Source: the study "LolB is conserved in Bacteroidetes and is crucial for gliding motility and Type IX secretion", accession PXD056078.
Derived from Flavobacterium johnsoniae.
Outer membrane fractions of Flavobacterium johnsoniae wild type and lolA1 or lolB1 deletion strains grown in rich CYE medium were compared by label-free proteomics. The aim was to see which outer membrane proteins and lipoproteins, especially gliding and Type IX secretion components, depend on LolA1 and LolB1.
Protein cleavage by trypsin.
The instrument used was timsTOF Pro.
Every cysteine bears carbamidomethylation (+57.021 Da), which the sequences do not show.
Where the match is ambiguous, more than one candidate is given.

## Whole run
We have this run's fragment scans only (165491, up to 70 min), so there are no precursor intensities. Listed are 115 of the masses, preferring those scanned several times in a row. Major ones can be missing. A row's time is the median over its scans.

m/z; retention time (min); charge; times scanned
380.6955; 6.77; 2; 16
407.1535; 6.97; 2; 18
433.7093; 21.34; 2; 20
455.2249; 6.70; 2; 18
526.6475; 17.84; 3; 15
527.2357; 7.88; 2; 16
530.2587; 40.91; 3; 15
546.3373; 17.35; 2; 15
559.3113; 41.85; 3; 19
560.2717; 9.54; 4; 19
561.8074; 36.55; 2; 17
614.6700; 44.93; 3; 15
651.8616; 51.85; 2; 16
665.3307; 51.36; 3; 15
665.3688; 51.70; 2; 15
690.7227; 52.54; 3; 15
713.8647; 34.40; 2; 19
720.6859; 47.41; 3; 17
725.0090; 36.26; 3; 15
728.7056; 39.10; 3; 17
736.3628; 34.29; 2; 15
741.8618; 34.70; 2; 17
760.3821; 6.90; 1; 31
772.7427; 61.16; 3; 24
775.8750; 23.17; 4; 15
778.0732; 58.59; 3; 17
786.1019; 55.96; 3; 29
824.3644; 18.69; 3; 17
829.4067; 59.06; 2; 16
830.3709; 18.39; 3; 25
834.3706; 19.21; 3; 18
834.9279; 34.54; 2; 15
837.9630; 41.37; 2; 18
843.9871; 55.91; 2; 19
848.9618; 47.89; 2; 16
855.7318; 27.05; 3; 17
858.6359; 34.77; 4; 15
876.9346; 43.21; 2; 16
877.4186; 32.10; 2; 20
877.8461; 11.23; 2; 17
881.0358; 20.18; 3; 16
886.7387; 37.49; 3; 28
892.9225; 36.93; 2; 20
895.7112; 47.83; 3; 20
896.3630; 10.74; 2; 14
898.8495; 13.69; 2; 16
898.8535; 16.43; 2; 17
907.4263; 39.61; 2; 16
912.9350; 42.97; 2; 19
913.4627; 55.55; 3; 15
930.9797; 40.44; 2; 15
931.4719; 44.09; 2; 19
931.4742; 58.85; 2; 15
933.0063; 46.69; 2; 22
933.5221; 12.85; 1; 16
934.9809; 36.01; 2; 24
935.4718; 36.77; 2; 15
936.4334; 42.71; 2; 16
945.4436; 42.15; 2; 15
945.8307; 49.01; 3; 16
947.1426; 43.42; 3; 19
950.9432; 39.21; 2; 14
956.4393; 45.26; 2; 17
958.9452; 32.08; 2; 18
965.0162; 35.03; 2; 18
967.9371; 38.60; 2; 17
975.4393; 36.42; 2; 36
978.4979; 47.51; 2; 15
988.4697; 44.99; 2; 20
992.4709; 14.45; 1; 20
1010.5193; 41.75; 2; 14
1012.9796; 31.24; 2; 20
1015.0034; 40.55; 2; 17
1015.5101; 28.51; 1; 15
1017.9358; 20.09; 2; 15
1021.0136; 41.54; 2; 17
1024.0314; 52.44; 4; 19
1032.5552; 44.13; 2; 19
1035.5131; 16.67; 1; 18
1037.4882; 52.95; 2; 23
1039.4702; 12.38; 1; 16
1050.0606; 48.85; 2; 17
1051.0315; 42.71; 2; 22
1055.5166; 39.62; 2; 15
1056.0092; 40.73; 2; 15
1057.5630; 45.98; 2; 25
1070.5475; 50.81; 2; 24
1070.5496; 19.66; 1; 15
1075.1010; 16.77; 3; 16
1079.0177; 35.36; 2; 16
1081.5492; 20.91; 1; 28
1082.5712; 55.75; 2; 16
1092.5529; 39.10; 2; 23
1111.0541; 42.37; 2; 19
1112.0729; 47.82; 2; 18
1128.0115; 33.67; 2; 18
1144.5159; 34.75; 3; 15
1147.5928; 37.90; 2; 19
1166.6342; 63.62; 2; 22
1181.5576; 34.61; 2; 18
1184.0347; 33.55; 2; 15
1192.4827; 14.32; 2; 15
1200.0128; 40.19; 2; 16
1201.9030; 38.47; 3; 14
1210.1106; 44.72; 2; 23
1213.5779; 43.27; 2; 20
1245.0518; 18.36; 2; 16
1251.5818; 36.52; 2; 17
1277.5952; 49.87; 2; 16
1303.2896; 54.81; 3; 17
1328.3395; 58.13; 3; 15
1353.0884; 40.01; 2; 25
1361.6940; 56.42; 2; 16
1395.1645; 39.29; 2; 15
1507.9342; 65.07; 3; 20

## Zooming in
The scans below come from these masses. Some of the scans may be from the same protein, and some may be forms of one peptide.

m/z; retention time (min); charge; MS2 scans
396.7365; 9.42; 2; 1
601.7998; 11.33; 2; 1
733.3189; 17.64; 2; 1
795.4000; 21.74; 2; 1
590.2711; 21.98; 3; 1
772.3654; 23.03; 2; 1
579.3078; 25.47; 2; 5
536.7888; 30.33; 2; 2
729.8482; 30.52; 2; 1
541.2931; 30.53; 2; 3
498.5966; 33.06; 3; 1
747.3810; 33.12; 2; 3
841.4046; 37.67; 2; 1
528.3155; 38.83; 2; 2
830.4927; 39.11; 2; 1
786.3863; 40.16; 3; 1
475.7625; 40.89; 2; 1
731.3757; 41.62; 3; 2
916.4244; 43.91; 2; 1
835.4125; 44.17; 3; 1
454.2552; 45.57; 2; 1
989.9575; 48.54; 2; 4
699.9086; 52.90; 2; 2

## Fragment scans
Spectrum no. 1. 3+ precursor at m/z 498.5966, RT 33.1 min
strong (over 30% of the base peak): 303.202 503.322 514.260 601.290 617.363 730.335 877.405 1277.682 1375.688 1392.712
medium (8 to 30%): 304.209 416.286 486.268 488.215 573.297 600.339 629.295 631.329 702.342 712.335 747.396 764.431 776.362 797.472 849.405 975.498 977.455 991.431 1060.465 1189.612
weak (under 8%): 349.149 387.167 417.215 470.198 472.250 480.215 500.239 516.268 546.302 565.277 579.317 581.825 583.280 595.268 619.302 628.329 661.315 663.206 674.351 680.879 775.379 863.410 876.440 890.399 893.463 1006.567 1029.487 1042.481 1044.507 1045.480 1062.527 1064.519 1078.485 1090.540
Sequence: TDDRLEFNSIVGK
How sure: probable, 90%
Peak assignments:
y3+	303.202
internal-FNS	349.149
y4+	416.286
b4-H2O+	470.198
b4+	488.215
y5+	503.322
internal-DRLE	514.260
internal-RLEF	546.302
a5+	573.297
y10++	581.825
b5-H2O+	583.280
y6-NH3+	600.339
b5+	601.290
y6+	617.363
a6+	702.342
b6-H2O+	712.335
b6+	730.335
y7-NH3+	747.396
y7+	764.431
a7+	849.405
y8-NH3+	876.440
b7+	877.405
y8+	893.463
b8+	991.431
y9+	1006.567
b9-H2O+	1060.465
b9+	1078.485
y11+	1277.682
y12-NH3+	1375.688
y12+	1392.712

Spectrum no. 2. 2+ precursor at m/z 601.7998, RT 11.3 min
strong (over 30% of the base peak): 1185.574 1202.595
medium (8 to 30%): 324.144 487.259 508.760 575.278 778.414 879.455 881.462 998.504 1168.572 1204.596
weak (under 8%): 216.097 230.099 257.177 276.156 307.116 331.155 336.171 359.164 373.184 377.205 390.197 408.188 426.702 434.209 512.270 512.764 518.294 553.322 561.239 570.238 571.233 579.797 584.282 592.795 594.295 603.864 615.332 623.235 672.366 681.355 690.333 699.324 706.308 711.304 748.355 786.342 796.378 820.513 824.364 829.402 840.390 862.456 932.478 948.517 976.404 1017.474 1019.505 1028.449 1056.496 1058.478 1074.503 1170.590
Sequence: WHTYKPNEK
How sure: secure, 99%
Peak assignments:
y2+	276.156
b2+	324.144
y3+	390.197
y4+	487.259
y8++	508.760
b4-H2O+	570.238
prec-H2O++	592.795
b5-NH3+	699.324
y6+	778.414
b6-NH3+	796.378
y7+	879.455
y8-H2O+	998.504
b8+	1056.496
prec+	1202.595

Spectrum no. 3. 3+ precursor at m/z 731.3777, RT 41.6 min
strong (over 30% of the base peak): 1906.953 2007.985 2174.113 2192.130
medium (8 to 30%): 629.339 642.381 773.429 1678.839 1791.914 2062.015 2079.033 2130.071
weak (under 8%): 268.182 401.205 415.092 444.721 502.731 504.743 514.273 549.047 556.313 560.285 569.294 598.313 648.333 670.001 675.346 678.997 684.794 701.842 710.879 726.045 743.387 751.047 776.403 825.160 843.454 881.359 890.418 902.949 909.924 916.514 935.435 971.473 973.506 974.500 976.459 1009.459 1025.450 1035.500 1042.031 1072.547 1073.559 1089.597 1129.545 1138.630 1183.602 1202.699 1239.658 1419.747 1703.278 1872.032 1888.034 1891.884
Sequence: LATDLEEYGKVEAMPVLEGK
How sure: secure, 99%
Peak assignments:
b4+	401.205
y12++	629.339
y6+	642.381
y18+++	670.001
b13-NH3++	701.842
y13++	710.879
y7+	773.429
b8+	935.435
y9+	973.506
y12-H2O+	1239.658
y15+	1678.839
y16+	1791.914
y17+	1906.953
y18+	2007.985
y19-NH3+	2062.015
y19+	2079.033
prec+	2192.130

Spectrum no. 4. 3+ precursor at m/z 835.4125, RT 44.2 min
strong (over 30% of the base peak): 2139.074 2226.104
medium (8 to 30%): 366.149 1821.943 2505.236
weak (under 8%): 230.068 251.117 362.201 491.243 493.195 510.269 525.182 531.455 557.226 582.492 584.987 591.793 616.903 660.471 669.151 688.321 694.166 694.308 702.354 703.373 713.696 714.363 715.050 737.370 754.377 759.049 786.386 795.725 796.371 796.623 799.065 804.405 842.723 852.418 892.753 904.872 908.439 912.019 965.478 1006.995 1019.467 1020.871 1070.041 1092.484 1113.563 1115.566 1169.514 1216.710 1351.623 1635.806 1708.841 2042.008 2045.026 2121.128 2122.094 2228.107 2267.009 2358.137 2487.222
Sequence: FMSPGYLTTGPGIYWSKDENLK
How sure: probable, 90%
Peak assignments:
a2+	251.117
b3+	366.149
y8++	510.269
y9++	591.793
y19+++	713.696
y21+++	786.386
b7+	796.371
y14++	804.405
y19++	1070.041
y20++	1113.563
y15+	1708.841
y16+	1821.943
y18+	2042.008
y19+	2139.074
y20+	2226.104
b21+	2358.137

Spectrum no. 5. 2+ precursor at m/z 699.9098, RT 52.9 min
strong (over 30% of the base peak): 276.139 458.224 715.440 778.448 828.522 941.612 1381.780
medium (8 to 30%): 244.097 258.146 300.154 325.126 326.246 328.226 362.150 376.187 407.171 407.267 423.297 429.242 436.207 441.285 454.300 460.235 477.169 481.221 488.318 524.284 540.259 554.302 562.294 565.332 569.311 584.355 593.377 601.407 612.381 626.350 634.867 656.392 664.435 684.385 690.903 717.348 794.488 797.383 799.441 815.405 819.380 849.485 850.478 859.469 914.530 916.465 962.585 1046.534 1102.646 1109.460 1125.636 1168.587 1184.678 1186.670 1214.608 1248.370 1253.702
Sequence: LTNEILNLLVEK
How sure: probable, 90%
Peak assignments:
y2-H2O+	258.146
internal-LLV	326.246
internal-ILNL	454.300
b4+	458.224
y5-NH3+	584.355
y11-NH3++	634.867
b6+	684.385
prec-H2O++	690.903
y6+	715.440
y7+	828.522
y8+	941.612
y10+	1184.678

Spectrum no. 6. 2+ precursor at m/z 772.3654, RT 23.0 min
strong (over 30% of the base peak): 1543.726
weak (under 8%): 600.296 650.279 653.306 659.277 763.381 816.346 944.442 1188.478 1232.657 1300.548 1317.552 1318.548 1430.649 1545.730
Sequence: IIEEDKYNCFRG
How sure: probable, 90%
Peak assignments:
b5+	600.296
y10-H2O++	650.279
y10++	659.277
y6+	816.346
y7+	944.442
y10-NH3+	1300.548
y10+	1317.552
y11+	1430.649
prec+	1543.726

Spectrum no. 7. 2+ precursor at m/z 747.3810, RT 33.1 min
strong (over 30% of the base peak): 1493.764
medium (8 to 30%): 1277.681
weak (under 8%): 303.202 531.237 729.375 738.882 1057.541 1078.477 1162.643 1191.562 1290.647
The same neutral mass as scan 1, in a different charge state and at about the same time. The peaks in common include that scan's b9+, y3+ and y11+.
Sequence: TDDRLEFNSIVGK
How sure: probable, 90%
Peak assignments:
y3+	303.202
b9+	1078.477
b10+	1191.562
y11+	1277.681
prec+	1493.764

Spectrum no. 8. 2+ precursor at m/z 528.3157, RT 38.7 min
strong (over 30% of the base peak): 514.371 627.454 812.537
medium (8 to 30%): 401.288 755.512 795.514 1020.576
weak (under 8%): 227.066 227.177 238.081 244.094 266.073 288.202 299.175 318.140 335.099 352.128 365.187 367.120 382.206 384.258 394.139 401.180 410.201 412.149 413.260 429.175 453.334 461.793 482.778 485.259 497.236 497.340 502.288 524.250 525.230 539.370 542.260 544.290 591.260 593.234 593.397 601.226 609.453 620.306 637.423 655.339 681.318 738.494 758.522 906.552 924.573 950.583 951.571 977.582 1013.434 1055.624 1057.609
Sequence: DQGQILLLR
How sure: secure, 99%
Peak assignments:
b2-NH3+	227.066
internal-IL	227.177
b2+	244.094
y2+	288.202
y3-NH3+	384.258
a4+	401.180
y3+	401.288
b4-NH3+	412.149
b4+	429.175
y4-NH3+	497.340
y4+	514.371
b5-H2O+	524.250
b5-NH3+	525.230
b5+	542.260
y5+	627.454
b6+	655.339
y6-NH3+	738.494
y6+	755.512
y7-NH3+	795.514
y7+	812.537
prec+	1055.624

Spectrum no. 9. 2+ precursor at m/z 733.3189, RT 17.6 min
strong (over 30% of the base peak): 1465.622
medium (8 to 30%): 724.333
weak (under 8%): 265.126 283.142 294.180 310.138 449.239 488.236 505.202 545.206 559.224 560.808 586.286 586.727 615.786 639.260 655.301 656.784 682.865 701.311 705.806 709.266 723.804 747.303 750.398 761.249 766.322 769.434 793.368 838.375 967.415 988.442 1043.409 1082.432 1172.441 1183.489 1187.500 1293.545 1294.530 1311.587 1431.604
Sequence: GPQTDEHDYEFK
How sure: secure, 99%
Peak assignments:
b3-H2O+	265.126
b3+	283.142
y2+	294.180
y4+	586.286
b10++	586.727
y5+	701.311
b7-H2O+	747.303
y6+	838.375
y7+	967.415
b9+	1043.409
y8+	1082.432
b10+	1172.441
y9+	1183.489
y10-H2O+	1293.545
y10-NH3+	1294.530
prec+	1465.622

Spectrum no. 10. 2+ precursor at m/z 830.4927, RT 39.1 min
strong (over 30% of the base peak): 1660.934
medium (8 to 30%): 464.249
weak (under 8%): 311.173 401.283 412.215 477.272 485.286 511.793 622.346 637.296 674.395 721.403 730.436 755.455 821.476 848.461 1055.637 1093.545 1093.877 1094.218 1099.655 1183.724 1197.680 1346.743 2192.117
Sequence: SIIYKDQGQILLLR
How sure: probable, 90%
Peak assignments:
y3+	401.283
b4+	477.272
y12++	730.436
prec-H2O++	821.476
b7+	848.461
y9+	1055.637
y10+	1183.724

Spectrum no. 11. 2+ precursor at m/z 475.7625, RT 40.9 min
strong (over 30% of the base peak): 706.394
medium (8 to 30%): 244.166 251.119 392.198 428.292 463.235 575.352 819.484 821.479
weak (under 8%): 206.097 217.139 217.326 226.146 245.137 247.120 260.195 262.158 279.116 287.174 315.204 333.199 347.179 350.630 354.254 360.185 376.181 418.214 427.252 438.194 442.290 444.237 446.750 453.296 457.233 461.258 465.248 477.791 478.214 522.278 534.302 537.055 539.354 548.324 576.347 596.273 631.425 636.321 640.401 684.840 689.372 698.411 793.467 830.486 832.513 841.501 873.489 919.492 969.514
Sequence: MIMFIAPK
How sure: secure, 99%
Peak assignments:
a2+	217.139
y2+	244.166
internal-MF	279.116
y3+	315.204
internal-IMF	392.198
y4+	428.292
internal-MFIA	463.235
y5+	575.352
b5+	636.321
y6-NH3+	689.372
y6+	706.394
y7+	819.484

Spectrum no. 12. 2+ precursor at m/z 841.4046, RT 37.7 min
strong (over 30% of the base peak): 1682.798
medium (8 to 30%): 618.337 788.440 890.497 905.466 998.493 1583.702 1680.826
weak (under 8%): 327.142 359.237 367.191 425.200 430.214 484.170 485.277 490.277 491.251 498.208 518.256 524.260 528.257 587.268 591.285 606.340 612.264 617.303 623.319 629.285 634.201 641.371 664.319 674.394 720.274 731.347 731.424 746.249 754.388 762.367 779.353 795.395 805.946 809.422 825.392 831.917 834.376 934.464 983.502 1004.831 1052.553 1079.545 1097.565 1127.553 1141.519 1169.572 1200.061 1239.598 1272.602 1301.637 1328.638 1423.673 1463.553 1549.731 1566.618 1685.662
Sequence: not identified
A peptide near this m/z would explain some peaks: INNTGEYTGIGAMIAR (2+), giving y3+ 359.237, y4+ 490.277, y6+ 618.337, b6+ 629.285, y7+ 731.424, y8+ 788.440, y10+ 1052.553

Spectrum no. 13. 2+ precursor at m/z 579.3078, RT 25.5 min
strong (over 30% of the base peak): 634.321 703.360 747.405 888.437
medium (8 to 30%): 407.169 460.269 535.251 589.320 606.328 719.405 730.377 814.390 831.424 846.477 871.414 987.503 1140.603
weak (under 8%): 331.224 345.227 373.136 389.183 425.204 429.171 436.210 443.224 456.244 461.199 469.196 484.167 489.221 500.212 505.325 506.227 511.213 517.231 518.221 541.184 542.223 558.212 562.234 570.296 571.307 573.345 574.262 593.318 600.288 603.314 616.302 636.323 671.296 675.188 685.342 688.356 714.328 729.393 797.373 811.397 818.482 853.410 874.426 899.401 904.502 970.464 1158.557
Sequence: NELVEAVEVR
How sure: uncertain, 60%
Peak assignments:
b4+	456.244
prec-H2O++	570.296
y5+	573.345
y6-NH3+	685.342
Probable second peptide in the scan: KYNEVLVGQNEELAK (3+), giving b4+ 535.251, y5+ 589.320, b5+ 634.321, y6+ 703.360, b6+ 747.405, y7+ 831.424, b7+ 846.477, y8+ 888.437

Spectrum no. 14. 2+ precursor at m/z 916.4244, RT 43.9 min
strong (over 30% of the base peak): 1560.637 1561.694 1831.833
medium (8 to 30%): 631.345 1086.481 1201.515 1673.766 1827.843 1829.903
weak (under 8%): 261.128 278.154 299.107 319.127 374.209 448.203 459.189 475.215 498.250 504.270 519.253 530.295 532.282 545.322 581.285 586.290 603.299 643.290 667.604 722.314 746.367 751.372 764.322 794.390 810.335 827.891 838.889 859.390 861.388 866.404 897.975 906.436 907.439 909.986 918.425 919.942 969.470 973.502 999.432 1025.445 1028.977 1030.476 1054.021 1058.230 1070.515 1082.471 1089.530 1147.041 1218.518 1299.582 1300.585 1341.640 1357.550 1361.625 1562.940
Sequence: TGLPYVDGDYFGVDEGK
How sure: probable, 90%
Peak assignments:
y4+	448.203
b5+	532.282
y6-H2O+	586.290
b6+	631.345
b7+	746.367
y7+	751.372
prec-H2O++	907.439
b9+	918.425
y10+	1086.481
y11+	1201.515
y12+	1300.585
y15+	1673.766

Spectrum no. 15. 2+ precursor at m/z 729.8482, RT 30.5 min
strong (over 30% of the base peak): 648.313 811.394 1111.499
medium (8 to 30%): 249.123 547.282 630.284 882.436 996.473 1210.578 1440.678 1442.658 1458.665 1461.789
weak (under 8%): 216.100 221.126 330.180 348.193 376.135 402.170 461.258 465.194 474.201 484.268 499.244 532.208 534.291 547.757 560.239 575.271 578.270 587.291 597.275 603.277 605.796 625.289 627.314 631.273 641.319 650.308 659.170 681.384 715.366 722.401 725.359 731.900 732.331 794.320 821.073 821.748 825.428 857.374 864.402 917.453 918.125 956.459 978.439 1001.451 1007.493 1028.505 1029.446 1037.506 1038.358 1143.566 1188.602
Sequence: TFVDNAYTSGIDR
How sure: secure, 99%
Peak assignments:
a2+	221.126
b2+	249.123
b3-H2O+	330.180
b3+	348.193
y5+	547.282
b5-NH3+	560.239
y11-NH3++	597.275
y11++	605.796
b6-H2O+	630.284
b6-NH3+	631.273
y7+	811.394
y8+	882.436
y9+	996.473
y10+	1111.499
y11+	1210.578

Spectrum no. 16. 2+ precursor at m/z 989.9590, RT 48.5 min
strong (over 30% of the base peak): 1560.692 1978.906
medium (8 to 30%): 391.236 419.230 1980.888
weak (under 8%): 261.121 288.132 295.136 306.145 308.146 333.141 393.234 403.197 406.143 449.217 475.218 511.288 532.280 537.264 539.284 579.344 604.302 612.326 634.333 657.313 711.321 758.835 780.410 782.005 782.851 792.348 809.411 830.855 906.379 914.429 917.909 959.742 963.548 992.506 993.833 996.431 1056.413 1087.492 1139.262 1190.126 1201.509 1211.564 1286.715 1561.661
Sequence: FTGLPYVDGDYFGVDEGK
How sure: probable, 90%
Peak assignments:
b3-H2O+	288.132
b3+	306.145
a4+	391.236
b4+	419.230
internal-PYVD	475.218
y6+	604.302
y8+	914.429
y11+	1201.509
y14+	1560.692
prec+	1978.906

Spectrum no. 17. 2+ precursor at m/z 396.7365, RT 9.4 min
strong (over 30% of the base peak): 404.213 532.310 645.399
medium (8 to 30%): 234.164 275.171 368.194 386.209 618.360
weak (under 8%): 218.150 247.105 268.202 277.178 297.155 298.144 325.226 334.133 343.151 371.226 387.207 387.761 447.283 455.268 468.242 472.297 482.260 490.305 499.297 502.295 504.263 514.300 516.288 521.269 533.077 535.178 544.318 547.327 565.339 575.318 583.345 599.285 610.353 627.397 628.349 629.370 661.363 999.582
Sequence: FLKEGAK
How sure: secure, 99%
Peak assignments:
y2+	218.150
y3+	275.171
internal-LKE	371.226
y4+	404.213
y5-H2O+	514.300
y5+	532.310
a5+	547.327
b5+	575.318
b6-H2O+	628.349
y6+	645.399

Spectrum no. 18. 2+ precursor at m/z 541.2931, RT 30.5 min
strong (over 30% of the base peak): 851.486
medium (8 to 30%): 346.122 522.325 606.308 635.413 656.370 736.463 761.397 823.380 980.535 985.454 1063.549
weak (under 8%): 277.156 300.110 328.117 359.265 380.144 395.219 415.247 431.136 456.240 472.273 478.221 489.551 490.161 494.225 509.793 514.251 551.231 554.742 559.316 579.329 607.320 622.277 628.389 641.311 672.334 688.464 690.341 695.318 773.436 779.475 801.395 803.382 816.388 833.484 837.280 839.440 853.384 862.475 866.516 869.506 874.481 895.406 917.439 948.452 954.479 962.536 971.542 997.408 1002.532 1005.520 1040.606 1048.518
Sequence: TEDTIYLVK
How sure: secure, 99%
Peak assignments:
b3-H2O+	328.117
b3+	346.122
y3+	359.265
y4+	522.325
y5+	635.413
y6+	736.463
y7-H2O+	833.484
y7+	851.486
y8-H2O+	962.536
y8+	980.535

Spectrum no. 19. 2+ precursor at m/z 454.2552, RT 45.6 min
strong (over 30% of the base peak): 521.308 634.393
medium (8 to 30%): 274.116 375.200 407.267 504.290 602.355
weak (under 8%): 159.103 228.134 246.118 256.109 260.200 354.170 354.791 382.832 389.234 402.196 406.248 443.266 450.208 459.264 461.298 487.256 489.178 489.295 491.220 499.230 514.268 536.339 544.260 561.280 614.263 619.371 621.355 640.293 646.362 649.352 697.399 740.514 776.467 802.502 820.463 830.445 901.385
Sequence: SWINFLK
How sure: secure, 99%
Peak assignments:
internal-IN	228.134
b2-H2O+	256.109
y2+	260.200
b2+	274.116
internal-INF	375.200
y3+	407.267
y4-NH3+	504.290
y4+	521.308
internal-WINF	561.280
y5+	634.393
y6+	820.463

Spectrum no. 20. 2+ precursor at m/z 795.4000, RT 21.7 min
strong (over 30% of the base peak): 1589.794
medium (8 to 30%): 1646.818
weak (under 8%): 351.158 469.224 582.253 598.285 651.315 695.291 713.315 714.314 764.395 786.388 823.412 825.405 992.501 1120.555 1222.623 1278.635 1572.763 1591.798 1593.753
Sequence: unidentified

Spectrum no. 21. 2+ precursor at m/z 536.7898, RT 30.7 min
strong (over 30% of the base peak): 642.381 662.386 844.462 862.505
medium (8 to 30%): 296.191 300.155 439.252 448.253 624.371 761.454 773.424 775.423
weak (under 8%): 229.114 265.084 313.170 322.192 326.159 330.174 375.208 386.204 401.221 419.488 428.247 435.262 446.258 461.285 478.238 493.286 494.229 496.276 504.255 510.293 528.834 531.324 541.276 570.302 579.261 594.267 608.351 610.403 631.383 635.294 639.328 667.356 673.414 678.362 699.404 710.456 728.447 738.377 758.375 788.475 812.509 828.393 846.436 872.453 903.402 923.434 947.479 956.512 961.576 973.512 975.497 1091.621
Relative to scan 3, the neutral mass is about 1119.55 Da lighter. Recurring here: that scan's y6+, y7+ and y9+.
Sequence: VEAMPVLEGK
How sure: secure, 99%
Peak assignments:
b2+	229.114
b3+	300.155
y4-H2O+	428.247
internal-PVLE	439.252
y4+	446.258
internal-PVLEG	496.276
y6-H2O+	624.371
y6+	642.381
y7+	773.424
y8+	844.462
y9+	973.512

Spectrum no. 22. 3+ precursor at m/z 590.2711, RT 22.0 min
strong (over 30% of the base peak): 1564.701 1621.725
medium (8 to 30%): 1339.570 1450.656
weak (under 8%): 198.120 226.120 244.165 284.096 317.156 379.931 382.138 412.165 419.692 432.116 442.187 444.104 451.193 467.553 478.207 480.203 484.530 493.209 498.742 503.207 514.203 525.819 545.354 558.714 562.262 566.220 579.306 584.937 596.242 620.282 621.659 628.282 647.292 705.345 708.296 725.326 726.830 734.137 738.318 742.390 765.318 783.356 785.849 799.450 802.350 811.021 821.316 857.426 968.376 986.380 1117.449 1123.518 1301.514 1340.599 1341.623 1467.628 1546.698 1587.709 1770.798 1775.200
Sequence: FGPQTDEHDYEFKR
How sure: secure, 99%
Peak assignments:
internal-PQ	226.120
internal-DEH	382.138
b9++	514.203
y8++	562.262
b6-H2O+	628.282
internal-PQTDEH	708.296
y11-H2O++	725.326
y5+	742.390
y13-H2O++	802.350
y6+	857.426
y8+	1123.518
b11-H2O+	1301.514
y12-H2O+	1546.698
y12+	1564.701
y13+	1621.725

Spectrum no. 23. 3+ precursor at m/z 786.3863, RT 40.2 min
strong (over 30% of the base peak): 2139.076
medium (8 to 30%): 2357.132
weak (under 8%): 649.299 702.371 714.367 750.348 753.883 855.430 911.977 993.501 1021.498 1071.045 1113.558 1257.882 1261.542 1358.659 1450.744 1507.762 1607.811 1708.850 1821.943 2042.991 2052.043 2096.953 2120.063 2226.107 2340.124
Against scan 4, the neutral mass is about 147.08 Da lighter. Shared peaks include scan 4's y15+, y16+, y19+, y20+ and y20++. Moved by the same mass: scan 4's b7+ to 649.299 (b6+ here).
Sequence: MSPGYLTTGPGIYWSKDENLK
How sure: probable, 90%
Peak assignments:
b6+	649.299
b7+	750.348
y13++	753.883
y20++	1113.558
y14+	1607.811
y15+	1708.850
y16+	1821.943
y19+	2139.076
y20+	2226.107

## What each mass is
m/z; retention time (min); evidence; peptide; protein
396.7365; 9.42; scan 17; FLKEGAK; Translation initiation factor IF-3 (A0A1M5KAY2)
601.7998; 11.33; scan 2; WHTYKPNEK; DUF3024 domain-containing protein (A5FBM4)
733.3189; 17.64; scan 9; GPQTDEHDYEFK; Translation initiation factor IF-3 (A0A1M5KAY2)
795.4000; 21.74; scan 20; unlabelled; -
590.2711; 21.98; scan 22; FGPQTDEHDYEFKR; Translation initiation factor IF-3 (A0A1M5KAY2)
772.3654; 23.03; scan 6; IIEEDKYNCFRG; DUF3024 domain-containing protein (A5FBM4)
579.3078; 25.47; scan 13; NELVEAVEVR (uncertain); DNA primase (A0A1M5UYX1), if the peptide is right
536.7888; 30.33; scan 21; VEAMPVLEGK; Translation initiation factor IF-3 (A0A1M5KAY2)
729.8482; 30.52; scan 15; TFVDNAYTSGIDR; DUF3078 domain-containing protein (A0A1M5HAW1)
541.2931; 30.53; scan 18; TEDTIYLVK; DNA primase (A0A1M5UYX1)
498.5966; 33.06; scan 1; TDDRLEFNSIVGK; DUF3078 domain-containing protein (A0A1M5HAW1)
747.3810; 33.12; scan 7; TDDRLEFNSIVGK; DUF3078 domain-containing protein (A0A1M5HAW1)
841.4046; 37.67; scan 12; unlabelled; -
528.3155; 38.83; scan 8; DQGQILLLR; Translation initiation factor IF-3 (A0A1M5KAY2)
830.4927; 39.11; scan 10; SIIYKDQGQILLLR; Translation initiation factor IF-3 (A0A1M5KAY2)
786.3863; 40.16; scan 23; MSPGYLTTGPGIYWSKDENLK; DUF3078 domain-containing protein (A0A1M5HAW1)
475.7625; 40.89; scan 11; MIMFIAPK; Translation initiation factor IF-3 (A0A1M5KAY2)
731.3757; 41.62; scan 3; LATDLEEYGKVEAMPVLEGK; Translation initiation factor IF-3 (A0A1M5KAY2)
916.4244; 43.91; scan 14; TGLPYVDGDYFGVDEGK; DUF3078 domain-containing protein (A0A1M5HAW1)
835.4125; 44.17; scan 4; FMSPGYLTTGPGIYWSKDENLK; DUF3078 domain-containing protein (A0A1M5HAW1)
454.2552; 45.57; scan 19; SWINFLK; Serine aminopeptidase S33 domain-containing protein (A0A1M5G022)
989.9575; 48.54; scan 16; FTGLPYVDGDYFGVDEGK; DUF3078 domain-containing protein (A0A1M5HAW1)
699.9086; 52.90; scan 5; LTNEILNLLVEK; DNA primase (A0A1M5UYX1)

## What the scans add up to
- Scans 1, 4, 7, 14, 15, 16 and 23: 6 peptides of DUF3078 domain-containing protein (SAMN05444388_101769, A0A1M5HAW1). These scans cover residues 113-125, 165-186 and 197-227 of its 316 residues.
- Scans 2 and 6: 2 peptides of DUF3024 domain-containing protein (Fjoh_4389, A5FBM4). These scans cover residues 86-94 and 104-115 of its 115 residues.
- Scans 3, 8, 9, 10, 11, 17, 21 and 22: 8 peptides of Translation initiation factor IF-3 (SAMN05444388_1033, A0A1M5KAY2). These scans cover residues 31-44, 50-56, 67-100 and 102-109 of its 112 residues.
- Scans 5 and 18: 2 peptides of DNA primase (SAMN05444388_11544, A0A1M5UYX1). These scans cover residues 11-22 and 50-58 of its 137 residues. Scan 13 may belong here too.